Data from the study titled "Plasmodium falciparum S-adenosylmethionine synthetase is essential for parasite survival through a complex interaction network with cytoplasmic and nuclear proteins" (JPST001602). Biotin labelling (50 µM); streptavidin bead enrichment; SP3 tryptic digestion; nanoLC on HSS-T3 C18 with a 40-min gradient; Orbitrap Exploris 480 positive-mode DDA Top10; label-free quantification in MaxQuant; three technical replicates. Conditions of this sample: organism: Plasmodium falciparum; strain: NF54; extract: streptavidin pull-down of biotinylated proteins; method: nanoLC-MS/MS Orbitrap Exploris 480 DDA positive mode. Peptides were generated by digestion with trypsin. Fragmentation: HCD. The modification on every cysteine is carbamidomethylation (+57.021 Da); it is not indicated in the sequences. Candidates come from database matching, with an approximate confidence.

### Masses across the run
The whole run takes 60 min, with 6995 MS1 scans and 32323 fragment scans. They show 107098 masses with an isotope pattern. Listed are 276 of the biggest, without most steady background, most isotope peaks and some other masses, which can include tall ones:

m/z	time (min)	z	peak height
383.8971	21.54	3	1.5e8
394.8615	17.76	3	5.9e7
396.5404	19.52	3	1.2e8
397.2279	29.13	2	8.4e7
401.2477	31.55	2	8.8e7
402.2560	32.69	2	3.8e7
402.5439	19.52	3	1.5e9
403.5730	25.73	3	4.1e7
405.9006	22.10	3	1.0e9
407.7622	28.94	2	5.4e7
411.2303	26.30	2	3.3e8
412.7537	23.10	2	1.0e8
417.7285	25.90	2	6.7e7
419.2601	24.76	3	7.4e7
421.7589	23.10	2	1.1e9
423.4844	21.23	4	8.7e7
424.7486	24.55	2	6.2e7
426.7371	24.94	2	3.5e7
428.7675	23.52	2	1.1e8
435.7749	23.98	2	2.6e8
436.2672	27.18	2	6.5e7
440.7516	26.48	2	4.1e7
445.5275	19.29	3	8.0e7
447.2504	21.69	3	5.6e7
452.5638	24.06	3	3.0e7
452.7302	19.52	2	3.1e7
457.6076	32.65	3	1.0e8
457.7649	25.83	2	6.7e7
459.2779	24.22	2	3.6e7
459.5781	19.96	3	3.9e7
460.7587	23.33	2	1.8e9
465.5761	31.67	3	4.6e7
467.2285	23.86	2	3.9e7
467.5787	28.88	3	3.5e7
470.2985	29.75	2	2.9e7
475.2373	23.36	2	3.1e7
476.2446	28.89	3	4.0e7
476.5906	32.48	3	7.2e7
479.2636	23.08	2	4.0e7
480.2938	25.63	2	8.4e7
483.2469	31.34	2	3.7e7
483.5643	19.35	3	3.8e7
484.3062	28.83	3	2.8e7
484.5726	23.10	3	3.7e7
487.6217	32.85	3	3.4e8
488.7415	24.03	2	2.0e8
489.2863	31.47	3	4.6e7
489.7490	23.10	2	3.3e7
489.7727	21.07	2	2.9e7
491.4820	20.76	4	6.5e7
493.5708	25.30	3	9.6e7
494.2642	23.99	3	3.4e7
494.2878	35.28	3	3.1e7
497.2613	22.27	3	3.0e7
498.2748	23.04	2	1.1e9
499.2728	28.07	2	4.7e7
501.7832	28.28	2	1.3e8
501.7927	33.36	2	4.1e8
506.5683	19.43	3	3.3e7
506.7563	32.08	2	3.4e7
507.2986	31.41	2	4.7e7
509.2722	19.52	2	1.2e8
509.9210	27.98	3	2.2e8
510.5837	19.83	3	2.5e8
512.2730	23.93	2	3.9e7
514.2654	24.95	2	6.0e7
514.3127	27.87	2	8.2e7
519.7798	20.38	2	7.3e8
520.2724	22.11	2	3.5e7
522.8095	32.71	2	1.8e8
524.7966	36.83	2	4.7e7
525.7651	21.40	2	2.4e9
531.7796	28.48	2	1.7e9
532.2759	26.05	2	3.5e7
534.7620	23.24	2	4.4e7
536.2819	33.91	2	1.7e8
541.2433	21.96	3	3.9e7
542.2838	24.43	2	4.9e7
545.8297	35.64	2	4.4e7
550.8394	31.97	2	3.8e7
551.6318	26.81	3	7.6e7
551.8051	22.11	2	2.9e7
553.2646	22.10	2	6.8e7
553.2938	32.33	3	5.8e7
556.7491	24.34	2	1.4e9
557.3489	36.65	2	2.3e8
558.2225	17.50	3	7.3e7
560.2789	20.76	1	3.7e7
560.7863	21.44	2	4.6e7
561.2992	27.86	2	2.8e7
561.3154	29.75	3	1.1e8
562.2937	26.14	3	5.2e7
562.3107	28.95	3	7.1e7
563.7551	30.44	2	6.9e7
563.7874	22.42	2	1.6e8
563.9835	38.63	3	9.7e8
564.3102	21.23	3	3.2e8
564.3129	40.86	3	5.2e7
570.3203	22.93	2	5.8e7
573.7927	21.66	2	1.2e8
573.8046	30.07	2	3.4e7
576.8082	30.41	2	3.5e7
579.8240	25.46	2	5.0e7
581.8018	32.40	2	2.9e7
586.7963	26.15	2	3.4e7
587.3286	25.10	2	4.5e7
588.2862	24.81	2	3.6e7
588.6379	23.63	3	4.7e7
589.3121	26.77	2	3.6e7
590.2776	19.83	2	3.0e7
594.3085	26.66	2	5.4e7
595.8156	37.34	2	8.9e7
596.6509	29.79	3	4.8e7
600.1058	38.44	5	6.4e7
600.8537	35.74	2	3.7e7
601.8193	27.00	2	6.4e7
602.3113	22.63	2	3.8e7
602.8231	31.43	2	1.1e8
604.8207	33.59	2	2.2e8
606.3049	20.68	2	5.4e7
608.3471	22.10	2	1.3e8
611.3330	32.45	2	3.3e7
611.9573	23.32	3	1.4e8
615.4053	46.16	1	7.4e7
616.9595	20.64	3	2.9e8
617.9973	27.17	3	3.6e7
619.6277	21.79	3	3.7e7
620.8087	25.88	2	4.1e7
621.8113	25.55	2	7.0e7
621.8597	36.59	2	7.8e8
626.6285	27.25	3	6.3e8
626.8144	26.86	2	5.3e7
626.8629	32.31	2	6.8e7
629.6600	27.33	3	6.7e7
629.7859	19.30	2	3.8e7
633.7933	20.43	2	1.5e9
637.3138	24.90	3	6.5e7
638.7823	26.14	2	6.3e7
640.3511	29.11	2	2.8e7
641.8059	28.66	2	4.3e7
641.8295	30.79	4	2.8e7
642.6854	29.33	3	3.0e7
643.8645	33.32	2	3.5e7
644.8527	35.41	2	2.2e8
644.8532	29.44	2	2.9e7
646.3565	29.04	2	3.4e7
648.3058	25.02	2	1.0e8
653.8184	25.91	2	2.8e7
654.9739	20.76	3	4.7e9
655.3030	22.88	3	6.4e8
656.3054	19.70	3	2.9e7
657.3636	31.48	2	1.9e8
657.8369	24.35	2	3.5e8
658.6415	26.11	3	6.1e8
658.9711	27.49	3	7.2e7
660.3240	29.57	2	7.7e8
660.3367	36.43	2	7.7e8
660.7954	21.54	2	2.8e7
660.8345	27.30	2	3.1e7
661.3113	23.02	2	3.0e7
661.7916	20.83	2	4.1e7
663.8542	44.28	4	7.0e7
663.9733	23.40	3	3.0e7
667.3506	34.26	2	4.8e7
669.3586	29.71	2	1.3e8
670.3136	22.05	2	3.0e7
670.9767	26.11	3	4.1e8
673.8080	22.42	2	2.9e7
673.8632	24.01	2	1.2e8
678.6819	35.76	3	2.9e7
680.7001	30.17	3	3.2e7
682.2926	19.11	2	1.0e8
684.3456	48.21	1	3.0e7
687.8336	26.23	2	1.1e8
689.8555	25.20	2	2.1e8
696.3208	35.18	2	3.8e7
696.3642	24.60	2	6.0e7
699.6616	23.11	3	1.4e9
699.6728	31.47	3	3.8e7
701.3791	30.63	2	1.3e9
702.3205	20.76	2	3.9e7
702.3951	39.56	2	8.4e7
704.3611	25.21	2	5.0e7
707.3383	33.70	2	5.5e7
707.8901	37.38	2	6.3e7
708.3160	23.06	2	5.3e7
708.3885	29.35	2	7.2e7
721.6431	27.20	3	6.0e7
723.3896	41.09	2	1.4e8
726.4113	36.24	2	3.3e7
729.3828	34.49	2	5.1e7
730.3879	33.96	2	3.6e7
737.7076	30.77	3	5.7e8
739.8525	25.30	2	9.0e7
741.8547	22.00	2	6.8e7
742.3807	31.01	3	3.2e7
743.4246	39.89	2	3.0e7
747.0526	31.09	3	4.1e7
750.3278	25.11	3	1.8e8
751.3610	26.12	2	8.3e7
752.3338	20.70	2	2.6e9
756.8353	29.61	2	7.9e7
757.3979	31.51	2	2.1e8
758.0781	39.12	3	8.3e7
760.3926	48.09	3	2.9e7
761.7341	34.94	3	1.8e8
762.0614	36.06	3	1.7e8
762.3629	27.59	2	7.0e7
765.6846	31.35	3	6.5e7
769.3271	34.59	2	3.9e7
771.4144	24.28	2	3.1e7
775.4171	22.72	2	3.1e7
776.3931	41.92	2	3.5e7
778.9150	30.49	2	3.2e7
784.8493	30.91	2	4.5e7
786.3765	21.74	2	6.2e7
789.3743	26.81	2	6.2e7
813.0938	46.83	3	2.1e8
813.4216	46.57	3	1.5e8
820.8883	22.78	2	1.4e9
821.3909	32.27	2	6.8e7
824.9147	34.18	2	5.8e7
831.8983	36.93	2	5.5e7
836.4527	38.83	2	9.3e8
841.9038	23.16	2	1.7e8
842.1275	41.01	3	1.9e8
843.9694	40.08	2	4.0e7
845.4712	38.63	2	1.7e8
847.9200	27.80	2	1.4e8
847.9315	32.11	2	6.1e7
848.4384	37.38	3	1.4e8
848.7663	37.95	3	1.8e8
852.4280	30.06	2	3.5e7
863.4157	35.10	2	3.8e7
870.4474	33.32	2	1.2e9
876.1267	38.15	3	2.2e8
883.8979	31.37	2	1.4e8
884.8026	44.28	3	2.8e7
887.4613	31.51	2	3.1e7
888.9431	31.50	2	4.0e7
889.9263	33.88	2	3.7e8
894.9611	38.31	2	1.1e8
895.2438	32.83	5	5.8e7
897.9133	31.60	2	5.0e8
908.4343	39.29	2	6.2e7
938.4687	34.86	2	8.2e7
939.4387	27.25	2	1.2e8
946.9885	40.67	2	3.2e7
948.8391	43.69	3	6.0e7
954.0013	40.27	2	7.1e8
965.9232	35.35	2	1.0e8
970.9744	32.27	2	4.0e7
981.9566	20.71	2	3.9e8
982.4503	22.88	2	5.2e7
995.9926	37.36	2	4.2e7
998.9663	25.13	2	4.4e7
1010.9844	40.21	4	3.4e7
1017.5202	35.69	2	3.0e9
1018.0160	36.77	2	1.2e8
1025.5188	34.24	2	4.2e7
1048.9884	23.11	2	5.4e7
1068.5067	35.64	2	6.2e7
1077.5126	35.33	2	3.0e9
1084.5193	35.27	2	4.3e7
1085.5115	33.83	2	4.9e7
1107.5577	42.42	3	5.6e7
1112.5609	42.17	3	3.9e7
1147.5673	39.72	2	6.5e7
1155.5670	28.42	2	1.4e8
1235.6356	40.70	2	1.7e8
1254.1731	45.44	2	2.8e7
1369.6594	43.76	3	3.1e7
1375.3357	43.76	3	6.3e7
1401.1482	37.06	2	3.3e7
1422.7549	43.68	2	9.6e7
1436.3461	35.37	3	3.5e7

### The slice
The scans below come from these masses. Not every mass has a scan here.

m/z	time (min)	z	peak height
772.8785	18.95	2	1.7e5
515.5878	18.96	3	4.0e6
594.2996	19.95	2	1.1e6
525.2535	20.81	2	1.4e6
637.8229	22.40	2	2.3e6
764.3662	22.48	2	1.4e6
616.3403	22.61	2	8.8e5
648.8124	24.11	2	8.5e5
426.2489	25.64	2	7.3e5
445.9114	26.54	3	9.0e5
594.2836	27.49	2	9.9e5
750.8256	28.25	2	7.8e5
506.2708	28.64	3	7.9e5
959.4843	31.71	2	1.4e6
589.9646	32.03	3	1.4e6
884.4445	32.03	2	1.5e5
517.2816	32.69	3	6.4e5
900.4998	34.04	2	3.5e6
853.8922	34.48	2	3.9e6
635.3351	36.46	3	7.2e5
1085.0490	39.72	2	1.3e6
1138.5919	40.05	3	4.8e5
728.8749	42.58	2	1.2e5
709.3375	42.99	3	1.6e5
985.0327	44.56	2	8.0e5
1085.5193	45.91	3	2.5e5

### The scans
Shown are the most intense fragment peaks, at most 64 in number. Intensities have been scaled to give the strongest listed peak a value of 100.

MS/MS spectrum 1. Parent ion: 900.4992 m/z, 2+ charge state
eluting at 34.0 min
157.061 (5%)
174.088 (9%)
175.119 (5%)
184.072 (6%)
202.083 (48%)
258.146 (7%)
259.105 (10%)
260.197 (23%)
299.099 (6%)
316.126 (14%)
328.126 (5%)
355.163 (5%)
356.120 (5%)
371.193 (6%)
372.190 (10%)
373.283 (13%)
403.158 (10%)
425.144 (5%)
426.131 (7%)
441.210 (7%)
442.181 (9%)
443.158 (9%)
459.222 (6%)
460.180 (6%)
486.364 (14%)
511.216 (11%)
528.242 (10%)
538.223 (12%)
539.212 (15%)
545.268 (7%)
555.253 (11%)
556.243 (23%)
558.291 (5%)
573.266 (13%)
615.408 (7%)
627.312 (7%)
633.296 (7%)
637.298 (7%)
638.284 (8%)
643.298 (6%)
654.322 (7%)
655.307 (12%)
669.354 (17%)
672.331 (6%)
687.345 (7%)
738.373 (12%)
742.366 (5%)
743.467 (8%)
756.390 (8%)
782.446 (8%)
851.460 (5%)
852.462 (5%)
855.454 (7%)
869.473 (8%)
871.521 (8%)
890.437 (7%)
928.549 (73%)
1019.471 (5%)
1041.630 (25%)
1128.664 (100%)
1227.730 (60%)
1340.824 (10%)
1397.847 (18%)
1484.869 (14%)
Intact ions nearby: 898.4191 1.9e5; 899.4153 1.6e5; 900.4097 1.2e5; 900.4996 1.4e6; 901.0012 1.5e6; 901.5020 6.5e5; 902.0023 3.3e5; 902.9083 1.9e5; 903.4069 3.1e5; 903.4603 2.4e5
Annotated peaks:
  260.197 y2
  373.283 y3
  486.364 y4
  615.408 y5
  743.467 y6
  871.521 y7
  928.549 y8
  1041.630 y9
  1128.664 y10
  1227.730 y11
  1340.824 y12
  1397.847 y13
  1484.869 y14
  202.083 b2
  316.126 b3
  403.158 b4
  460.180 b5
  573.266 b6
  672.331 b7
  184.072 b2-H2O
  299.099 b3-NH3
  555.253 b6-H2O
  556.243 b6-NH3
  654.322 b7-H2O
  655.307 b7-NH3
  174.088 a2
  545.268 a6
  258.146 internal SGL
  259.105 internal NSG
  371.193 internal QEL
  372.190 internal NSGL
Putative peptide: NSNSGLVSIGQQELILK
How sure: 99%

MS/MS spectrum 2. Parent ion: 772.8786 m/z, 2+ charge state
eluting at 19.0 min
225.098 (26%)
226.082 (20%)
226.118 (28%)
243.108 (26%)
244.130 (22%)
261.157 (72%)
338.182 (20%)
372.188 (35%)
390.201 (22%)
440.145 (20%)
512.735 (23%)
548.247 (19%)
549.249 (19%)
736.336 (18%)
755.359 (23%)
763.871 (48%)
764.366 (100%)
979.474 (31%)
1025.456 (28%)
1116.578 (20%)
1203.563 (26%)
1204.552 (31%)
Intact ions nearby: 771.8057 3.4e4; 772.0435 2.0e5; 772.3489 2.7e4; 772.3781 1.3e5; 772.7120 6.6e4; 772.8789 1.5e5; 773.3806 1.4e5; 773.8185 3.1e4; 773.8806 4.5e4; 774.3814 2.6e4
Annotated peaks:
  261.157 y2
  390.201 y3
  979.474 y8
  1203.563 y10
  243.108 b2
  244.130 y2-NH3
  372.188 y3-H2O
  225.098 b2-H2O
  226.082 b2-NH3
  548.247 b5-H2O
  549.249 b5-NH3
  1025.456 b9-NH3
  512.735 b9-H2O 2+
  763.871 prec-H2O 2+
  764.366 prec-NH3 2+
Putative peptide: QNVSHTNFNIENK
How sure: 90%

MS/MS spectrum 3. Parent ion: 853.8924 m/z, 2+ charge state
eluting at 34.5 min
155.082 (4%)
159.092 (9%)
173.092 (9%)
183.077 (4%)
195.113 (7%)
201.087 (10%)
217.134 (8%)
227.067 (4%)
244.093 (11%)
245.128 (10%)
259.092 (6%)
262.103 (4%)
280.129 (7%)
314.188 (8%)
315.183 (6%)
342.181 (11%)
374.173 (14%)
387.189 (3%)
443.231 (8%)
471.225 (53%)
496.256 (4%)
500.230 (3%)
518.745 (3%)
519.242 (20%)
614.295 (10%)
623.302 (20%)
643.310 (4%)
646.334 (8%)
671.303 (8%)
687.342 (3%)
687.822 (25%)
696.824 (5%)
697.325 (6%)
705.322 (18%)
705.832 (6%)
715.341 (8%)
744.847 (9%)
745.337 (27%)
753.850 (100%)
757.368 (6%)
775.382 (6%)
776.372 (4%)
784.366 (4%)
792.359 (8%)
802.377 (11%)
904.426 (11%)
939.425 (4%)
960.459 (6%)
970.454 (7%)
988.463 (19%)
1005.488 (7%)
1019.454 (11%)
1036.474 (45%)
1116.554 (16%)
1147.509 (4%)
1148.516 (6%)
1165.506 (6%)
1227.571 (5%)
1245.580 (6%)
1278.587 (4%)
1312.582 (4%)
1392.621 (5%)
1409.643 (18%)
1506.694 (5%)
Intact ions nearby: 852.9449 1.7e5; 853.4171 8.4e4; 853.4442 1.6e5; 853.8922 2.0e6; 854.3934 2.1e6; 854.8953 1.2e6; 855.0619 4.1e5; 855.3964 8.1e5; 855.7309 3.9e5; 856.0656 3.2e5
Annotated peaks:
  262.103 y2
  519.242 y4
  705.322 y5
  792.359 y6
  939.425 y7
  1036.474 y8
  518.745 y8 2+
  1165.506 y9
  1312.582 y10
  1409.643 y11
  1506.694 y12
  753.850 y12 2+
  201.087 b2
  671.303 b6
  244.093 y2-H2O
  1019.454 y8-NH3
  1147.509 y9-H2O
  1392.621 y11-NH3
  744.847 y12-H2O 2+
  745.337 y12-NH3 2+
  183.077 b2-H2O
  280.129 b3-H2O
  173.092 a2
  643.310 a6
  195.113 internal PP
  217.134 internal PF-CO
  245.128 internal PF
  259.092 internal EE
  315.183 internal WK
  342.181 internal PPF
  374.173 internal PFE
  387.189 internal KEE
  471.225 internal PPFE
  646.334 internal PFSWK
  775.382 internal PFSWKE
  159.092 immonium W
Putative peptide: EAPPFEPFSWKEEN
How sure: 99%

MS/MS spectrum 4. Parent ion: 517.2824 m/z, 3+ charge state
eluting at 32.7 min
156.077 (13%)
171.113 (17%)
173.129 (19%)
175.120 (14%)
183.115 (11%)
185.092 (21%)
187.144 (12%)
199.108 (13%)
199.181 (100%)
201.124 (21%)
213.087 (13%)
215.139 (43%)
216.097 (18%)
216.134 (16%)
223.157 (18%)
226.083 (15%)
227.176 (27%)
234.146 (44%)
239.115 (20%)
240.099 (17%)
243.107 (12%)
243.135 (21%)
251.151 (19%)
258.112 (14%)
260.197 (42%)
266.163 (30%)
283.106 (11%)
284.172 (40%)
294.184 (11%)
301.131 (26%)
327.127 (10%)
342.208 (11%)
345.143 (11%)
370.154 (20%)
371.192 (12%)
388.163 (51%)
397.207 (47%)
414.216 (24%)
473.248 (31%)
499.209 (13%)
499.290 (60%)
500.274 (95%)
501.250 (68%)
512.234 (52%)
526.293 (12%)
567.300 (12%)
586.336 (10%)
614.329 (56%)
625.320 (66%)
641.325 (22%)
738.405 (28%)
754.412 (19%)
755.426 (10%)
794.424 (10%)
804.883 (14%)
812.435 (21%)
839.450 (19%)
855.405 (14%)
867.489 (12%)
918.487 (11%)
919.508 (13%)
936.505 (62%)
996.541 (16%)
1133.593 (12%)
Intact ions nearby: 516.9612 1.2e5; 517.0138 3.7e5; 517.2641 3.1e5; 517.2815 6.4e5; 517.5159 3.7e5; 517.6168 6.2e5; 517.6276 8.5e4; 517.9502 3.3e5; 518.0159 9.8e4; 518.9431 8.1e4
Annotated peaks:
  234.146 y2
  397.207 y3
  199.108 y3 2+
  512.234 y4
  625.320 y5
  738.405 y6
  839.450 y7
  936.505 y8
  201.124 b2
  501.250 b4
  614.329 b5
  812.435 b7
  216.134 y2-H2O
  918.487 y8-H2O
  183.115 b2-H2O
  794.424 b7-H2O
  173.129 a2
  473.248 a4
  586.336 a5
  370.154 internal SYH-H2O
  388.163 internal SYH
  414.216 internal YHI
Putative peptide: LSYHIPTIIDYSK
How sure: 99%
Likely also present: ILETNEMTHEILDEIHK (4+, m/z 517.01): b2 227.176, y2 284.172, y5 641.325, y6 754.412, y7 867.489, y8 996.541, y9 1133.593

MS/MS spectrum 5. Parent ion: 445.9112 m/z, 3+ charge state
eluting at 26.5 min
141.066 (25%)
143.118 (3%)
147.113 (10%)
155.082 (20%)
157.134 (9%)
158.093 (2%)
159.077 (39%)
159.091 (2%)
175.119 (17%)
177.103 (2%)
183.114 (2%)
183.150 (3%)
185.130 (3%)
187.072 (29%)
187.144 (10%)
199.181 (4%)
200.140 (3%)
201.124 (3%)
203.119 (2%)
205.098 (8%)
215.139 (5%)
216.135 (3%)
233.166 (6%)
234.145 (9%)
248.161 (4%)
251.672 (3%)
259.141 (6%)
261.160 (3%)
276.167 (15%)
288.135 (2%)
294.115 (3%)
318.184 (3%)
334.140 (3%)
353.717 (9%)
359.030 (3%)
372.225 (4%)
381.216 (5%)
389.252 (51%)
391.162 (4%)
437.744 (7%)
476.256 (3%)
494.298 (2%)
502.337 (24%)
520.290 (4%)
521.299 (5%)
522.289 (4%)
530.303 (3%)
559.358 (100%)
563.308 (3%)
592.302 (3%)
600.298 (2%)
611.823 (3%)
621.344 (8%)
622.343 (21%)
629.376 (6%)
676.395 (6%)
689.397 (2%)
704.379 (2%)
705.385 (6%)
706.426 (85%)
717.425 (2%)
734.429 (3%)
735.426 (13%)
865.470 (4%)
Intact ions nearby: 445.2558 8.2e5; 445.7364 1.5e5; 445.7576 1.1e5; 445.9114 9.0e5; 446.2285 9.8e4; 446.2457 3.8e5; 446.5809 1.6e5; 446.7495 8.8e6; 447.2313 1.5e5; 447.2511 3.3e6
Annotated peaks:
  147.113 y1
  234.145 y2
  381.216 y3
  494.298 y4
  865.470 y7
  611.823 y10 2+
  600.298 b5
  216.135 y2-H2O
  200.140 a2
Putative peptide: INDKEIEIFSK
How sure: 90%
Likely also present: GEFGIITR (2+, m/z 446.75): y1 175.119, b2 187.072, y2 276.167, b3 334.140, y3 389.252, b4 391.162, y4 502.337, y5 559.358, y6 706.426

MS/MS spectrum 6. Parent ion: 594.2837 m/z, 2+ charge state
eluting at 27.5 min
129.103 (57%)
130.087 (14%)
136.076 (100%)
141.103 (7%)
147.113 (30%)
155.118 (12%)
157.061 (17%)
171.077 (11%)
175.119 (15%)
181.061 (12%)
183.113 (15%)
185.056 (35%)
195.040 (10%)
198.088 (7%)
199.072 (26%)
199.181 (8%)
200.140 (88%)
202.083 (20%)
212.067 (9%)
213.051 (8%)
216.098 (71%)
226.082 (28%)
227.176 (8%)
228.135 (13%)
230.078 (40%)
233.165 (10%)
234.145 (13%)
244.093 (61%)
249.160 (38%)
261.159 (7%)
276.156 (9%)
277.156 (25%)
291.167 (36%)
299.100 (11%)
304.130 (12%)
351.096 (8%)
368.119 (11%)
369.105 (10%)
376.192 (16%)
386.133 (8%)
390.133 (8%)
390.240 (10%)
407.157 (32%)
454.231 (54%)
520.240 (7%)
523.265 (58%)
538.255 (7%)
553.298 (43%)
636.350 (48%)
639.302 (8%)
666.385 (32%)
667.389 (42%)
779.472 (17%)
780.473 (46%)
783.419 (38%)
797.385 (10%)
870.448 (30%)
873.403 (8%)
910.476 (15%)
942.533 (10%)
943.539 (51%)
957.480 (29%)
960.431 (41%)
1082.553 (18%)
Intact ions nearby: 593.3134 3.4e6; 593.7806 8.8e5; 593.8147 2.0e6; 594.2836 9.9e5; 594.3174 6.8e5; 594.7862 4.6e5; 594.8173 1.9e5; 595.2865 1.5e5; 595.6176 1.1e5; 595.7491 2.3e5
Annotated peaks:
  147.113 y1
  276.156 y2
  538.255 y4
  639.302 y5
  873.403 y7
  960.431 y8
  228.135 b2
  797.385 b7
  129.103 y1-H2O
  130.087 y1-NH3
  520.240 y4-H2O
  200.140 a2
Putative peptide: NISSFTFDEK
How sure: 90%
Likely also present: DNSSFIFSNR (2+, m/z 593.78): y1 175.119, b2 230.078, y3 376.192, y4 523.265, y5 636.350, y6 783.419, y7 870.448, y8 957.480

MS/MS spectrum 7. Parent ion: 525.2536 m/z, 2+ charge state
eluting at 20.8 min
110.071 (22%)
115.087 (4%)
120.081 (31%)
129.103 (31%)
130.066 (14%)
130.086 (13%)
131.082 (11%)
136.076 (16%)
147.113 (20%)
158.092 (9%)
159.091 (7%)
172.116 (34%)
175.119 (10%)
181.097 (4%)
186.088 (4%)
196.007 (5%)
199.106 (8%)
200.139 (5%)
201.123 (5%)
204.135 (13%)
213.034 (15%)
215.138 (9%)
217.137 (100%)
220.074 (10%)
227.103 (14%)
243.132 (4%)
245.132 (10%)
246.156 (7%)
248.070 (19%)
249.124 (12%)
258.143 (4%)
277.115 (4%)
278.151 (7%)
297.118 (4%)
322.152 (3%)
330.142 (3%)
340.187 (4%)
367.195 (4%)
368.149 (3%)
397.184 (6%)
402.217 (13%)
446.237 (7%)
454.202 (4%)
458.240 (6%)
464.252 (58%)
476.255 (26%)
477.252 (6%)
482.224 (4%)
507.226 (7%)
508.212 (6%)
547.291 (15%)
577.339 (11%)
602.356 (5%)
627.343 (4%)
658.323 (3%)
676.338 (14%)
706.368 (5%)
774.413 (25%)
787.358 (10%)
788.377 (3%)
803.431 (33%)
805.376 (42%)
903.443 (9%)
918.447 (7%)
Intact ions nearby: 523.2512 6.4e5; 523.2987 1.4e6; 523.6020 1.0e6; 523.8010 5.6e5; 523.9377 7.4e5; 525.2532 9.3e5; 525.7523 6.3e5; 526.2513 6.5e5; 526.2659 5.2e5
Annotated peaks:
  147.113 y1
  278.151 y2
  476.255 y4
  547.291 y5
  676.338 y6
  805.376 y7
  245.132 b2
  129.103 y1-H2O
  130.086 y1-NH3
  458.240 y4-H2O
  658.323 y6-H2O
  787.358 y7-H2O
  217.137 a2
Putative peptide: MIEEAPTMK
How sure: 99%

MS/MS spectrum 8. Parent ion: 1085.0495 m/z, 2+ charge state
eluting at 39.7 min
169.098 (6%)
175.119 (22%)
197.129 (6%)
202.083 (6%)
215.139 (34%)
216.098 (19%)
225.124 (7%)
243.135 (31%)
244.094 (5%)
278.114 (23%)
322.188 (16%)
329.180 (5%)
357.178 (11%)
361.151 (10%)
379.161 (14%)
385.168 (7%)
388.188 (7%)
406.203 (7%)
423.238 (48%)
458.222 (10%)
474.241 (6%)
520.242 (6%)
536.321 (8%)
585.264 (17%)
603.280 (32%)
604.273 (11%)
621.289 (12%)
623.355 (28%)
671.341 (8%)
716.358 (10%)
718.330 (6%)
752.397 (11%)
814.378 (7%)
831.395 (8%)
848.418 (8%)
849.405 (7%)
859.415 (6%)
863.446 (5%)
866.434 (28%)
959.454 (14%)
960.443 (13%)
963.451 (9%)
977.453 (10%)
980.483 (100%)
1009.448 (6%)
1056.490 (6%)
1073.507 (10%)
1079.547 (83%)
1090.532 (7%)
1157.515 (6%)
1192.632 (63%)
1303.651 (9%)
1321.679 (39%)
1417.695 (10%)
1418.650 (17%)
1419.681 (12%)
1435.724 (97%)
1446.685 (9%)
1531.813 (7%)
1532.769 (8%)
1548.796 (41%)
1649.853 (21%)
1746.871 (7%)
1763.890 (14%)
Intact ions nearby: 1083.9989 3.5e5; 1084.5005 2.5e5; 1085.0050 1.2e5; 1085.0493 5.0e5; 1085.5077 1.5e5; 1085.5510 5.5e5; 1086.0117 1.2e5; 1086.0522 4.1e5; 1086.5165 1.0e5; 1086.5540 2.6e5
Annotated peaks:
  175.119 y1
  322.188 y2
  423.238 y3
  536.321 y4
  623.355 y5
  752.397 y6
  866.434 y7
  980.483 y8
  1079.547 y9
  1192.632 y10
  1321.679 y11
  1435.724 y12
  1548.796 y13
  1649.853 y14
  1763.890 y15
  243.135 b2
  406.203 b3
  520.242 b4
  621.289 b5
  848.418 b7
  977.453 b8
  1090.532 b9
  1303.651 b11
  1417.695 b12
  1746.871 b15
  849.405 y7-NH3
  963.451 y8-NH3
  225.124 b2-H2O
  388.188 b3-H2O
  603.280 b5-H2O
  716.358 b6-H2O
  831.395 b7-NH3
  959.454 b8-H2O
  960.443 b8-NH3
  1073.507 b9-NH3
  215.139 a2
  216.098 internal NT
  244.094 internal NE
  278.114 internal YN
  329.180 internal NTL
  357.178 internal LNE
  361.151 internal YNT-H2O
  379.161 internal YNT
  458.222 internal TLNE
Putative peptide: ELYNTLNELVNNESITFR
How sure: 99%

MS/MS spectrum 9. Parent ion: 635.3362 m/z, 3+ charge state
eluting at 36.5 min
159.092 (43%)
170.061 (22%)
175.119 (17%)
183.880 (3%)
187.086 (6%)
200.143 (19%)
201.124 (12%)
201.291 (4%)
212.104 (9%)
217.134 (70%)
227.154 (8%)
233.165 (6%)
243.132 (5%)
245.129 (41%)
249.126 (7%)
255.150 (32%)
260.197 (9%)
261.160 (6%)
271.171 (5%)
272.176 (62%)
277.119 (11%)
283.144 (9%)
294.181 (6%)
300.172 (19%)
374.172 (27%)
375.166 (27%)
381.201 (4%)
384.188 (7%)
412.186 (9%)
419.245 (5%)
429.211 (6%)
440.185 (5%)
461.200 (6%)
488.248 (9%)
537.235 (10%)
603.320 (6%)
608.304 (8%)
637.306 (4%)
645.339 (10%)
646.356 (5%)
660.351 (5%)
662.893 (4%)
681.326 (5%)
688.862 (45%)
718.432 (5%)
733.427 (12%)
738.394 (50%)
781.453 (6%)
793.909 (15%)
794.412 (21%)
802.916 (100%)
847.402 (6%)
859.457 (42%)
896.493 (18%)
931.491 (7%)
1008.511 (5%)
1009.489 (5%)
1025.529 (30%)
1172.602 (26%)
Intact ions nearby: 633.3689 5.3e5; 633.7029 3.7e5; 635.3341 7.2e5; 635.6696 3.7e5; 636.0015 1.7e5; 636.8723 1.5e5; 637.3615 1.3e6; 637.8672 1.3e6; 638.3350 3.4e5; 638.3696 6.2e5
Annotated peaks:
  175.119 y1
  419.245 y3
  645.339 y5
  603.320 y10 2+
  660.351 y11 2+
  688.862 y12 2+
  738.394 y13 2+
  802.916 y14 2+
  859.457 y15 2+
  300.172 b2
  429.211 b3
  931.491 y7-NH3
  793.909 y14-H2O 2+
  794.412 y14-NH3 2+
  681.326 b6-H2O
  272.176 a2
  233.165 internal IF-CO
  261.160 internal IF
  159.092 immonium W
Putative peptide: WLEVGNSGIFRPEMLR
How sure: 99%

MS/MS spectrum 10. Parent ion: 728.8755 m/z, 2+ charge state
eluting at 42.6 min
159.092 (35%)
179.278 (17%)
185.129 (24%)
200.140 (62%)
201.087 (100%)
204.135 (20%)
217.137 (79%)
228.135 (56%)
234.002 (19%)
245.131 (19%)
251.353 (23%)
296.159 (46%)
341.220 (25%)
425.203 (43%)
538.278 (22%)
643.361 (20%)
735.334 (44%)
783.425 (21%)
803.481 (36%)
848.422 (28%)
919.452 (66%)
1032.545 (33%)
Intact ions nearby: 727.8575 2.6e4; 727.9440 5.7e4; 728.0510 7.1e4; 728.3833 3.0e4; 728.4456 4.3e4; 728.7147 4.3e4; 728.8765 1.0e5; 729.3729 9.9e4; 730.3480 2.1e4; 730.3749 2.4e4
Annotated peaks:
  735.334 y6
  848.422 y7
  919.452 y8
  1032.545 y9
  296.159 b3
  425.203 b4
  538.278 b5
  341.220 internal INL
Putative peptide: (pyro)-QIAEIAINLDDMK
How sure: 90%

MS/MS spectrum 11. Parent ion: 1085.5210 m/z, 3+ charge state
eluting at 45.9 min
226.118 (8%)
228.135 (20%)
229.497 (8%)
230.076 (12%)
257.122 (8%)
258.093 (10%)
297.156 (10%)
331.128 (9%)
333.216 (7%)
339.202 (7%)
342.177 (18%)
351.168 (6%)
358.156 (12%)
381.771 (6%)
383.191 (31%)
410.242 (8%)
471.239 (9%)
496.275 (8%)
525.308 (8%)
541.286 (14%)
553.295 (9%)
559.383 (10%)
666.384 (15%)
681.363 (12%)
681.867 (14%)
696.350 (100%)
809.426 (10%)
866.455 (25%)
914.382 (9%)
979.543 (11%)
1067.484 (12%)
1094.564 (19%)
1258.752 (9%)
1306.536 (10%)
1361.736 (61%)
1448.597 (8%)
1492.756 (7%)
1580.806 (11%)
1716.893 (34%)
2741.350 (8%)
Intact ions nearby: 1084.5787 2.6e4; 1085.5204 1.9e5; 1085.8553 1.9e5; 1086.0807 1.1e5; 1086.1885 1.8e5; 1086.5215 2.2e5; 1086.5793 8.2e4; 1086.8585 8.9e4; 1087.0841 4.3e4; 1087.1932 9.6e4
Annotated peaks:
  358.156 y3
  471.239 y4
  696.350 y6
  809.426 y7
  866.455 y8
  979.543 y9
  1094.564 y10
  1361.736 y13
  681.363 y13 2+
  1492.756 y14
  230.076 b2
  331.128 b3
  1306.536 b13
  1448.597 b15
  914.382 b9-H2O
  226.118 internal PQ
  228.135 internal NL
  257.122 internal AAN
  258.093 internal PC
  339.202 internal IPQ
  383.191 internal PGID
  410.242 internal PQLA
  496.275 internal PGIDI
  553.295 internal PGIDIG
  681.867 y13 2+ 13C
Putative peptide: NDTPCGSTVGSMVAANLSMPGIDIGIPQLAMH
How sure: 90%

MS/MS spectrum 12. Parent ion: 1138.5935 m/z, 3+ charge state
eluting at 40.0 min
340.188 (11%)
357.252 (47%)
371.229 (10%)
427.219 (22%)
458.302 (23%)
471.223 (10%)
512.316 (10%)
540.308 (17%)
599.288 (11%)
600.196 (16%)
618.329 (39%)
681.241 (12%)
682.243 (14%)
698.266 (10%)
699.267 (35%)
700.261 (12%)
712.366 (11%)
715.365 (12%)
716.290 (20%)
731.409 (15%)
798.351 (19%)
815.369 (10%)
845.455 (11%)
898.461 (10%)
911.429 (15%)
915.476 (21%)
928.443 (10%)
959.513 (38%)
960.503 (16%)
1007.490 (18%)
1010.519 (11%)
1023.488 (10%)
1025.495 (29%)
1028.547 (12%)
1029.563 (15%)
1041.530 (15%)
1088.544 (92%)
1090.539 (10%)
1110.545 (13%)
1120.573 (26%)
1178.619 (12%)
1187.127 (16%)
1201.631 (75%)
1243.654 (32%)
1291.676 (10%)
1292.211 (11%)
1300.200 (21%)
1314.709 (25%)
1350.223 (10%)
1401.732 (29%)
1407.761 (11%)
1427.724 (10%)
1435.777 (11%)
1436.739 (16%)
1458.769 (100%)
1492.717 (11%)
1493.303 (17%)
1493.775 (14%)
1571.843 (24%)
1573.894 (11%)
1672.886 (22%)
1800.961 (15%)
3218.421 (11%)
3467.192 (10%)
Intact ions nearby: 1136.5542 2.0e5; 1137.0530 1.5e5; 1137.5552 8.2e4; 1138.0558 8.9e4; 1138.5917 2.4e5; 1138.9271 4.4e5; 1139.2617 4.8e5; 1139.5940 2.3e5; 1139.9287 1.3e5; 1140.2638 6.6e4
Annotated peaks:
  357.252 y3
  458.302 y4
  618.329 y5
  731.409 y6
  845.455 y7
  959.513 y8
  1088.544 y9
  1201.631 y10
  1314.709 y11
  1401.732 y12
  1458.769 y13
  1571.843 y14
  1672.886 y15
  1800.961 y16
  1029.563 y18 2+
  1187.127 y21 2+
  1243.654 y22 2+
  1300.200 y23 2+
  1435.777 y26 2+
  716.290 b7
  815.369 b8
  928.443 b9
  1041.530 b10
  1178.619 y21-NH3 2+
  1291.676 y23-NH3 2+
  698.266 b7-H2O
  699.267 b7-NH3
  1110.545 b11-H2O
  371.229 internal IGSL
  471.223 internal IENN
Putative peptide: VSENNGDVILSIDKEQTIGSLIENNICTPIK
How sure: 99%

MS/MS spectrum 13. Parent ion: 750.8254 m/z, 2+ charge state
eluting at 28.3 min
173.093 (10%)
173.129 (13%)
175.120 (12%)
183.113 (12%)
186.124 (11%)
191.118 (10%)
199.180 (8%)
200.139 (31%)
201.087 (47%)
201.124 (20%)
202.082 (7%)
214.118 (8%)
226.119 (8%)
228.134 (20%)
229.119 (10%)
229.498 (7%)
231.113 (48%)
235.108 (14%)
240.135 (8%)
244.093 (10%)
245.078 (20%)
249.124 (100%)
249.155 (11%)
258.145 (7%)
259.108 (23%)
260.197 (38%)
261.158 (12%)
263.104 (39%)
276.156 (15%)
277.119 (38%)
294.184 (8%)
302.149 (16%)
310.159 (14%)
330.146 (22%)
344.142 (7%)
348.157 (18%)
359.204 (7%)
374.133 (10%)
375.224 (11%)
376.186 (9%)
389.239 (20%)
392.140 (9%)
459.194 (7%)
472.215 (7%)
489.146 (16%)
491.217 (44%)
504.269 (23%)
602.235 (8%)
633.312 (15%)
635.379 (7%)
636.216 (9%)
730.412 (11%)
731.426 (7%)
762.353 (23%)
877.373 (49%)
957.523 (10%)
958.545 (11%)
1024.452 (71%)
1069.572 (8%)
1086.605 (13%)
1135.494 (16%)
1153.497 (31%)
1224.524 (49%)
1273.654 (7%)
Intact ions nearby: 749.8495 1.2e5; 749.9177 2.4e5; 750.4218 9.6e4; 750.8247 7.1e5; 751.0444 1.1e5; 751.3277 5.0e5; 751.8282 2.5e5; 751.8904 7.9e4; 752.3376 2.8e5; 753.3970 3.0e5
Annotated peaks:
  276.156 y2
  389.239 y3
  504.269 y4
  633.312 y5
  762.353 y6
  877.373 y7
  1024.452 y8
  1153.497 y9
  1224.524 y10
  277.119 b2
  348.157 b3
  258.145 y2-H2O
  1135.494 y9-H2O
  259.108 b2-H2O
  330.146 b3-H2O
  459.194 b4-H2O
  249.124 a2
  173.093 internal AE-CO
  201.087 internal AE
  201.124 internal DL-CO
  229.119 internal DL
  235.108 internal FD-CO
  245.078 internal DE
  263.104 internal FD
  489.146 internal DEED
Putative peptide: EFAEFDEEDLEK
How sure: 99%

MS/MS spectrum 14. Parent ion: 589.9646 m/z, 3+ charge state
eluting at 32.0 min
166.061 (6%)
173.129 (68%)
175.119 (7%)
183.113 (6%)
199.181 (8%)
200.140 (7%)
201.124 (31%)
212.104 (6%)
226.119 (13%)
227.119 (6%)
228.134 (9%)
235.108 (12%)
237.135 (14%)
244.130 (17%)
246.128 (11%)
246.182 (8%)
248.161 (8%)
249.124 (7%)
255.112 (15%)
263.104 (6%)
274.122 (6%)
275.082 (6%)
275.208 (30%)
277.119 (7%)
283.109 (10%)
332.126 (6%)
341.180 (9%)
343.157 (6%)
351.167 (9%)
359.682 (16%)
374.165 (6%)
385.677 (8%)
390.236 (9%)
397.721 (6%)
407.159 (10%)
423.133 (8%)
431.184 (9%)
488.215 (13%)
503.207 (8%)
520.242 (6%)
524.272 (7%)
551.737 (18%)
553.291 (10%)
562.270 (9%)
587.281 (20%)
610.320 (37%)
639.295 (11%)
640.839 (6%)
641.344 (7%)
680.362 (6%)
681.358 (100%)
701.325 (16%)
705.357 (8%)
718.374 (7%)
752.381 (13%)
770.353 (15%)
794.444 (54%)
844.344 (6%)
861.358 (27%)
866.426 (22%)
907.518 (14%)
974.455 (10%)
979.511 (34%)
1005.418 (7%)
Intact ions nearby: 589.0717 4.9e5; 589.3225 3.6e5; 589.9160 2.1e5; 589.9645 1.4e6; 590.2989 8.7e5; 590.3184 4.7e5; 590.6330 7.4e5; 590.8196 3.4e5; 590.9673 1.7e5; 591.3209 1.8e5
Annotated peaks:
  275.208 y2
  390.236 y3
  553.291 y4
  610.320 y5
  681.358 y6
  341.180 y6 2+
  794.444 y7
  397.721 y7 2+
  907.518 y8
  640.839 y11 2+
  705.357 y12 2+
  212.104 b2
  488.215 b4
  587.281 b5
  701.325 b6
  861.358 b7
  974.455 b8
  844.344 b7-NH3
  244.130 internal DK
  246.128 internal CL-CO
  249.124 internal FE-CO
  274.122 internal CL
  275.082 internal NC
  277.119 internal FE
  407.159 internal AGYD
  641.344 y11 2+ 13C
Putative peptide: NPFEVNCLIAGYDKK
How sure: 95%

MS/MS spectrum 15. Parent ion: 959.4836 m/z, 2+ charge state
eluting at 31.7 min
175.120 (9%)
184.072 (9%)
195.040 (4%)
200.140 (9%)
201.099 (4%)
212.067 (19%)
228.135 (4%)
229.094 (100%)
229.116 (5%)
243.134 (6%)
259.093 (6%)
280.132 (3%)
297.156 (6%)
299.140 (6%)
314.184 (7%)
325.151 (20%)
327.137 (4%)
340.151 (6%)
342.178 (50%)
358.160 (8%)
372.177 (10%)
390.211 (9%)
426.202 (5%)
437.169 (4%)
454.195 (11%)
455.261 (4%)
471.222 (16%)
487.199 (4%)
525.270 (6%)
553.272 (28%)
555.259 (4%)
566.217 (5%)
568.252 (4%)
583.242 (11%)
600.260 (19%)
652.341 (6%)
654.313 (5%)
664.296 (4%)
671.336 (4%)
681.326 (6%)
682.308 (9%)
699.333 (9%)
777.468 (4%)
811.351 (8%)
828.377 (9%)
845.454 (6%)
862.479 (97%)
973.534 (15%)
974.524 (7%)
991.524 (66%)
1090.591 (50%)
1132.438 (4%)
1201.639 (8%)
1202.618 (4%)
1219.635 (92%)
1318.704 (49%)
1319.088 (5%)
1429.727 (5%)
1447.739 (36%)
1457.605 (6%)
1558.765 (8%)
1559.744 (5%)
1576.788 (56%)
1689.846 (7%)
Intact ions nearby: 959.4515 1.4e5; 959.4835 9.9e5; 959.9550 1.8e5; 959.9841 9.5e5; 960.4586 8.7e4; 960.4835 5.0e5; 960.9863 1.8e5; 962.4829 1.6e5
Annotated peaks:
  175.120 y1
  390.211 y3
  553.272 y4
  652.341 y5
  862.479 y7
  991.524 y8
  1090.591 y9
  1219.635 y10
  1318.704 y11
  1447.739 y12
  1576.788 y13
  229.094 b2
  342.178 b3
  471.222 b4
  600.260 b5
  699.333 b6
  828.377 b7
  1202.618 y10-NH3
  1429.727 y12-H2O
  1558.765 y13-H2O
  212.067 b2-NH3
  325.151 b3-NH3
  454.195 b4-NH3
  583.242 b5-NH3
  681.326 b6-H2O
  682.308 b6-NH3
  811.351 b7-NH3
  201.099 a2
  314.184 a3
  671.336 a6
  200.140 internal NI-CO
  228.135 internal NI
  243.134 internal IE
  259.093 internal EE
  340.151 internal EEV-H2O
  358.160 internal EEV
  372.177 internal IEE
Putative peptide: NNIEEVEVEPLVYNTR
How sure: 99%

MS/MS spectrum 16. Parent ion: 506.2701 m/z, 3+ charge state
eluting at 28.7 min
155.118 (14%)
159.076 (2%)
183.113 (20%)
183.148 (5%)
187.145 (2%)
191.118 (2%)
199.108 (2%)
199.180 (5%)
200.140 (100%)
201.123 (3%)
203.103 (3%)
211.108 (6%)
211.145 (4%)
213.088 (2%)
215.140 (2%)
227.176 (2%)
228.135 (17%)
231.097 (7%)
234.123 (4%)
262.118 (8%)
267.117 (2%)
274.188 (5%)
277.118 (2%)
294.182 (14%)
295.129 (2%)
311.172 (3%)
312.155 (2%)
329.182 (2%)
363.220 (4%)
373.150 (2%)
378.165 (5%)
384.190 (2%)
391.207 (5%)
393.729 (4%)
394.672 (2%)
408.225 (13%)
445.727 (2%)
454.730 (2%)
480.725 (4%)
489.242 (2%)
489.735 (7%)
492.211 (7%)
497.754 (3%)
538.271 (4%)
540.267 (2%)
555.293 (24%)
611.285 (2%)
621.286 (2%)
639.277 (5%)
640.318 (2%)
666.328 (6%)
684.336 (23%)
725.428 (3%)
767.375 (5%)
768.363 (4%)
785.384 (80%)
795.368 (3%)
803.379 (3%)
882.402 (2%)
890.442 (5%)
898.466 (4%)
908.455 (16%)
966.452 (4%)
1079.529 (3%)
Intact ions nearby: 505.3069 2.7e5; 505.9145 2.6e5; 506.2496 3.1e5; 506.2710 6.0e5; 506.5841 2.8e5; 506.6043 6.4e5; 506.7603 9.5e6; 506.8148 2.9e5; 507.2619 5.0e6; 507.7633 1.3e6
Annotated peaks:
  274.188 y2
  640.318 y5
  803.379 y6
  966.452 y7
  1079.529 y8
  540.267 y8 2+
  228.135 b2
  211.108 b2-NH3
  200.140 a2
  183.148 internal PL-CO
  199.180 internal LL-CO
  211.145 internal PL
  227.176 internal LL
Putative peptide: LNPLLYYNHDVR
How sure: 99%

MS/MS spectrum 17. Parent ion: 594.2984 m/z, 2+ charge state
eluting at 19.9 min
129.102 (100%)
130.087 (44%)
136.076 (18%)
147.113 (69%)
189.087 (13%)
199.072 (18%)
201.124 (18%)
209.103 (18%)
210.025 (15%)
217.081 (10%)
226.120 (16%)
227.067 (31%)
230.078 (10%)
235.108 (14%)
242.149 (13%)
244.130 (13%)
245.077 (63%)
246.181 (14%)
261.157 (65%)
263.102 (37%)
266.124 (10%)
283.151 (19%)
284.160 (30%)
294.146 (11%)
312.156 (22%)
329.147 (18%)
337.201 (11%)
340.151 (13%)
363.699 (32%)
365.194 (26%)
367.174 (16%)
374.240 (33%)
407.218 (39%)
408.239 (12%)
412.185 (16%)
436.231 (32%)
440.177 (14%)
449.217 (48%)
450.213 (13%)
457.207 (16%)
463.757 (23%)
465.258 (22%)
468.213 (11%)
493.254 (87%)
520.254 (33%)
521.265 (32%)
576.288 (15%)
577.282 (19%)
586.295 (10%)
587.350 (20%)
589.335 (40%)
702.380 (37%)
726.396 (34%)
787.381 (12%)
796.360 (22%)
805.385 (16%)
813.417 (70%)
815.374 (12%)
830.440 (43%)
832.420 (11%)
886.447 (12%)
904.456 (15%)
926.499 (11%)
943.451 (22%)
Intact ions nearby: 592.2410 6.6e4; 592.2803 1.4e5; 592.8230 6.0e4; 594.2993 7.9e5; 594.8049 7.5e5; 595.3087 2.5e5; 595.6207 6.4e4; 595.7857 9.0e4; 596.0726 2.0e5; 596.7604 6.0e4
Annotated peaks:
  147.113 y1
  261.157 y2
  374.240 y3
  587.350 y5
  702.380 y6
  830.440 y7
  245.077 b2
  129.102 y1-H2O
  130.087 y1-NH3
  244.130 y2-NH3
  813.417 y7-NH3
  926.499 y8-NH3
  463.757 y8-NH3 2+
  521.265 y9-NH3 2+
  227.067 b2-H2O
  340.151 b3-H2O
  468.213 b4-H2O
  217.081 a2
  329.147 internal DNV
  457.207 internal QDNV
Putative peptide: EDIQDNVINK
How sure: 99%

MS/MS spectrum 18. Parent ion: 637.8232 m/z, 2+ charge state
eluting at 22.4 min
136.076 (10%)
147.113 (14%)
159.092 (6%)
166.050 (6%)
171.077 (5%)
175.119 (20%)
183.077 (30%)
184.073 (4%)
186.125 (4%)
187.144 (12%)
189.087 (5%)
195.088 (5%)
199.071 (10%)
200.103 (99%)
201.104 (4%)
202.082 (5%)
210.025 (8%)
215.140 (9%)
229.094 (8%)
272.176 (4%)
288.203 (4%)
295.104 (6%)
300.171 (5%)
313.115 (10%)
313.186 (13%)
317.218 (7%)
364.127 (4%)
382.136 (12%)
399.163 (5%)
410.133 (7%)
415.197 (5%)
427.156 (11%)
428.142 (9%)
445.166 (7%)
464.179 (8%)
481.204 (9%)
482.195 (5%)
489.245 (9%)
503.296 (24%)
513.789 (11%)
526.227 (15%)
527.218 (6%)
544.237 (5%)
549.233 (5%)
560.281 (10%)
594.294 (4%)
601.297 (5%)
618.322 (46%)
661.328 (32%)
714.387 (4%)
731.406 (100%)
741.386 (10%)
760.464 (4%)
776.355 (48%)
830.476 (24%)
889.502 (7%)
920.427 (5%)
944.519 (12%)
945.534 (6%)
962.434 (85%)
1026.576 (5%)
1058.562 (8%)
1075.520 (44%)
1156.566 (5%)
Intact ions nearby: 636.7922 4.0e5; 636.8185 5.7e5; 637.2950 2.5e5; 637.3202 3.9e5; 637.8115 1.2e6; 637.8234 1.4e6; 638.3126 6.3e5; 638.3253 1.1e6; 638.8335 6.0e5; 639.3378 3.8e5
Annotated peaks:
  175.119 y1
  288.203 y2
  503.296 y4
  618.322 y5
  731.406 y6
  830.476 y7
  944.519 y8
  1058.562 y9
  445.166 b4
  544.237 b5
  601.297 y5-NH3
  714.387 y6-NH3
  199.071 b2-H2O
  313.115 b3-H2O
  427.156 b4-H2O
  428.142 b4-NH3
  526.227 b5-H2O
  189.087 a2
  415.197 internal SNNV
Putative peptide: ESNNVIDNTIR
How sure: 99%

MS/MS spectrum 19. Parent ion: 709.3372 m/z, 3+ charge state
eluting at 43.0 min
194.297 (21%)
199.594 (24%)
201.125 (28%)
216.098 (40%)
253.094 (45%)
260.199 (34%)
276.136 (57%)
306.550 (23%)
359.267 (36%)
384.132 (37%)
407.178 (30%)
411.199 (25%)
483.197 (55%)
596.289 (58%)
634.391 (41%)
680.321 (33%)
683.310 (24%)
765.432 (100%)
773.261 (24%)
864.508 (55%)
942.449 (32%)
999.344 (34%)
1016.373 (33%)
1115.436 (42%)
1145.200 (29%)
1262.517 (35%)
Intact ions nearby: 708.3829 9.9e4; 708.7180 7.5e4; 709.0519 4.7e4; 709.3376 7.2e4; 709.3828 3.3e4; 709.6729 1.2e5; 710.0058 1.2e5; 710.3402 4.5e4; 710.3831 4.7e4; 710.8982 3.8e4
Annotated peaks:
  260.199 y2
  359.267 y3
  634.391 y5
  765.432 y6
  864.508 y7
  1016.373 b8
  1115.436 b9
  1262.517 b10
  999.344 b8-NH3
  216.098 a2
  253.094 internal HD
  276.136 internal FQ
  407.178 internal MFQ
Putative peptide: NEEEFHDDVFVMFQVLK
How sure: 90%

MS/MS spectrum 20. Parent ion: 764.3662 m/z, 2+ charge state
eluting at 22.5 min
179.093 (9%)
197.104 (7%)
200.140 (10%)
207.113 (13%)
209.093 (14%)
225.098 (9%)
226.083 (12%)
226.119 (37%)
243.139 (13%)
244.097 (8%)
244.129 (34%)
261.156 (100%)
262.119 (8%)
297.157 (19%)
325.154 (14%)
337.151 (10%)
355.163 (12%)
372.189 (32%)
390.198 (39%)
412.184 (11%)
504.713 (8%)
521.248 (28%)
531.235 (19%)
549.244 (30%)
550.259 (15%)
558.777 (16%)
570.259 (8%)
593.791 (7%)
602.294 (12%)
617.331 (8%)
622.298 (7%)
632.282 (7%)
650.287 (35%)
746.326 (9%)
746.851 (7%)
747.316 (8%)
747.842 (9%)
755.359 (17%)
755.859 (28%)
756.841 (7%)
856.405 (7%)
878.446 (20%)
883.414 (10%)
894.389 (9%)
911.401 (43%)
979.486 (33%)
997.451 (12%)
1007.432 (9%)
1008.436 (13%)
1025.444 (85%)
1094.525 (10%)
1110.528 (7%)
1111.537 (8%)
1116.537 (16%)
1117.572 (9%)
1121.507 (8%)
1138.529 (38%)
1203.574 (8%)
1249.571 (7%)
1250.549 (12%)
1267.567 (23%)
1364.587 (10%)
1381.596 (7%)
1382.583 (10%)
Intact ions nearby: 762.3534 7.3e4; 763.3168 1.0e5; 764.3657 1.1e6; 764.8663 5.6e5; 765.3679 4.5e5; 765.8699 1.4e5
Against scan 2, the neutral mass is about 17.02 Da lighter. The peaks in common include that scan's y2, y3, y8 and y10. Moved by the same mass: scan 2's b2 to 226.083.
Annotated peaks:
  261.156 y2
  390.198 y3
  617.331 y5
  878.446 y7
  979.486 y8
  1116.537 y9
  558.777 y9 2+
  1203.574 y10
  602.294 y10 2+
  226.083 b2
  325.154 b3
  412.184 b4
  549.244 b5
  650.287 b6
  911.401 b8
  1025.444 b9
  1138.529 b10
  1267.567 b11
  1381.596 b12
  244.129 y2-NH3
  372.189 y3-H2O
  550.259 y9-NH3 2+
  531.235 b5-H2O
  632.282 b6-H2O
  746.326 b7-H2O
  747.316 b7-NH3
  894.389 b8-NH3
  1007.432 b9-H2O
  1008.436 b9-NH3
  504.713 b9-NH3 2+
  1121.507 b10-NH3
  1249.571 b11-H2O
  1250.549 b11-NH3
  1364.587 b12-NH3
  297.157 a3
  521.248 a5
  622.298 a6
  997.451 a9
  1110.528 a10
  755.359 prec-H2O 2+
  755.859 prec-NH3 2+
  197.104 internal SH-CO
  225.098 internal SH
  262.119 internal NF
  1111.537 a10 13C
Putative peptide: (pyro)-QNVSHTNFNIENK
How sure: 99%

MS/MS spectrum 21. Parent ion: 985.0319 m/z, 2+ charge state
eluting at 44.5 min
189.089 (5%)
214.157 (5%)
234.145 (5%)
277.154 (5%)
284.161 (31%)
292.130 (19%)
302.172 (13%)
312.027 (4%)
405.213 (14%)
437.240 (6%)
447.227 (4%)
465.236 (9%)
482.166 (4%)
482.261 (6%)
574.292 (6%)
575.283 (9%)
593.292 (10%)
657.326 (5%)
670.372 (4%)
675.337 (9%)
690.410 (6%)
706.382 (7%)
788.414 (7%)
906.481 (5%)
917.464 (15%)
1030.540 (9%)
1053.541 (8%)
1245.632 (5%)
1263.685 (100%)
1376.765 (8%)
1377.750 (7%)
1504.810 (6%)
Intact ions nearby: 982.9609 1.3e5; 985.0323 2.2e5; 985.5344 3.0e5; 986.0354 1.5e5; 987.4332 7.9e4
Annotated peaks:
  234.145 y2
  690.410 y6
  906.481 y8
  1053.541 y9
  1263.685 y11
  1376.765 y12
  1504.810 y13
  189.089 b2
  302.172 b3
  465.236 b4
  593.292 b5
  706.382 b6
  284.161 b3-H2O
  447.227 b4-H2O
  575.283 b5-H2O
  437.240 a4
  277.154 internal LY
  292.130 internal YQ
  405.213 internal LYQ
  574.292 internal PLFSE
  675.337 internal PLFSET
Putative peptide: STLYQIPLFSETLELSK
How sure: 99%

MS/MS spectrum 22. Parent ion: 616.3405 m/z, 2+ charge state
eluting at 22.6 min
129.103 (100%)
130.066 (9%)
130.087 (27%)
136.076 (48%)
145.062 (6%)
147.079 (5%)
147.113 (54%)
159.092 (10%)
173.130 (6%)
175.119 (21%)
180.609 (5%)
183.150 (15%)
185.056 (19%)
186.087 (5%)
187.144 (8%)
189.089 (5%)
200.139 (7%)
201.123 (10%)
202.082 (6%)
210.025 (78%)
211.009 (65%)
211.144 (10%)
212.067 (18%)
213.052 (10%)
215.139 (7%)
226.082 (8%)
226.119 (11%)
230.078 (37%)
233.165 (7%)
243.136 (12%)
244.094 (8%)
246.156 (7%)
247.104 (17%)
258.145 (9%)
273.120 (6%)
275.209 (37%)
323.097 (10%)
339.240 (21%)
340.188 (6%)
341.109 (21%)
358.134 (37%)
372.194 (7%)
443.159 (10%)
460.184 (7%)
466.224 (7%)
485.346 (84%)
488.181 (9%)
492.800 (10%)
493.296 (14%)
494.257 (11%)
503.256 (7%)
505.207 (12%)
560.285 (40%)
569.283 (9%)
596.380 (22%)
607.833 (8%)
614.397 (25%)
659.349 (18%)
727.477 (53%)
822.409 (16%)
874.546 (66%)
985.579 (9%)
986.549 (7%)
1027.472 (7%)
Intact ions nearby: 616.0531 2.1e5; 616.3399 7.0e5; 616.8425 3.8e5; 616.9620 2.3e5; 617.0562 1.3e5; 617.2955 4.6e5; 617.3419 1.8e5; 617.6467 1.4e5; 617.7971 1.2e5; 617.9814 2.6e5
Annotated peaks:
  147.113 y1
  275.209 y2
  485.346 y4
  614.397 y5
  727.477 y6
  874.546 y7
  230.078 b2
  358.134 b3
  505.207 b4
  129.103 y1-H2O
  130.087 y1-NH3
  596.380 y5-H2O
  985.579 y8-NH3
  492.800 y8-H2O 2+
  493.296 y8-NH3 2+
  212.067 b2-H2O
  213.052 b2-NH3
  341.109 b3-NH3
  488.181 b4-NH3
  202.082 a2
  607.833 prec-NH3 2+
  183.150 internal PI-CO
  211.144 internal PI
  215.139 internal IE-CO
  243.136 internal IE
  339.240 internal PIK
  340.188 internal IEP
Putative peptide: DNQFIEPIKK
How sure: 99%

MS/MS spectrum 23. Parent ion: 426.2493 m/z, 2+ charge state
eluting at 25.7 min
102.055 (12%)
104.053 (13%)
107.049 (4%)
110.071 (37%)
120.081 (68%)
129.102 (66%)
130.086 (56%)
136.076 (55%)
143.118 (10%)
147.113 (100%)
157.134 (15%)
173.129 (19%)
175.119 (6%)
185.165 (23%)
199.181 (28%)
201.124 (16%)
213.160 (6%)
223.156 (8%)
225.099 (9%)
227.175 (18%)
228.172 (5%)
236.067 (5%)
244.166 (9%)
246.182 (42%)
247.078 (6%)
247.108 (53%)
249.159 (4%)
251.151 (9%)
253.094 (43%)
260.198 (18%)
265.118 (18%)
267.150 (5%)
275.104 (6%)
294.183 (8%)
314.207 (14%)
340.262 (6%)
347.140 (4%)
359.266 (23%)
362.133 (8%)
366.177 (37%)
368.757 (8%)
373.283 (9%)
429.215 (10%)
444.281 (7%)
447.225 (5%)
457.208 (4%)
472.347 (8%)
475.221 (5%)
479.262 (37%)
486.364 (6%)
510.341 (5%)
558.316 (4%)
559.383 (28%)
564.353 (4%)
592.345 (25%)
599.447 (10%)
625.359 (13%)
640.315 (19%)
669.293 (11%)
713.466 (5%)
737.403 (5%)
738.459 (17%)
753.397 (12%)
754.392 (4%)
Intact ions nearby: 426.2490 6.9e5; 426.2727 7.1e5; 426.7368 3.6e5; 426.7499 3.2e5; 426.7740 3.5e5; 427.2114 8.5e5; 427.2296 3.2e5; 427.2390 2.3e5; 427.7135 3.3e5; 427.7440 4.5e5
Annotated peaks: -
Putative peptide: unknown
A peptide near this m/z would explain some peaks: DHLLLIK (2+, m/z 426.27): y1 147.113, b2 253.094, y2 260.198, b3 366.177, y3 373.283, b4 479.262, y4 486.364, b5 592.345, y5 599.447

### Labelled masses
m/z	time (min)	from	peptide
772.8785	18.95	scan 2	QNVSHTNFNIENK
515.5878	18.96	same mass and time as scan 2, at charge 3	QNVSHTNFNIENK
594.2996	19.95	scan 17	EDIQDNVINK
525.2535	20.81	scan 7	MIEEAPTMK
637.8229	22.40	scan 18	ESNNVIDNTIR
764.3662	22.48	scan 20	(pyro)-QNVSHTNFNIENK
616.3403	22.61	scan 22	DNQFIEPIKK
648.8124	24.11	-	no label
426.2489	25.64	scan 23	no label
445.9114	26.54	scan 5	INDKEIEIFSK
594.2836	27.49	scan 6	NISSFTFDEK
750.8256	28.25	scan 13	EFAEFDEEDLEK
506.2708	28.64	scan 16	LNPLLYYNHDVR
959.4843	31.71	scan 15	NNIEEVEVEPLVYNTR
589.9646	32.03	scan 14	NPFEVNCLIAGYDKK
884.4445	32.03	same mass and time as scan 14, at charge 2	NPFEVNCLIAGYDKK
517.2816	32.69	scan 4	LSYHIPTIIDYSK
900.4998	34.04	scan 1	NSNSGLVSIGQQELILK
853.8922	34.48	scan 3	EAPPFEPFSWKEEN
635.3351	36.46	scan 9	WLEVGNSGIFRPEMLR
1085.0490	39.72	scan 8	ELYNTLNELVNNESITFR
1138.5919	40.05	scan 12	VSENNGDVILSIDKEQTIGSLIENNICTPIK
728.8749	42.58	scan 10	(pyro)-QIAEIAINLDDMK
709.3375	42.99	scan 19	NEEEFHDDVFVMFQVLK
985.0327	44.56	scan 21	STLYQIPLFSETLELSK
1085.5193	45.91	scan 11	NDTPCGSTVGSMVAANLSMPGIDIGIPQLAMH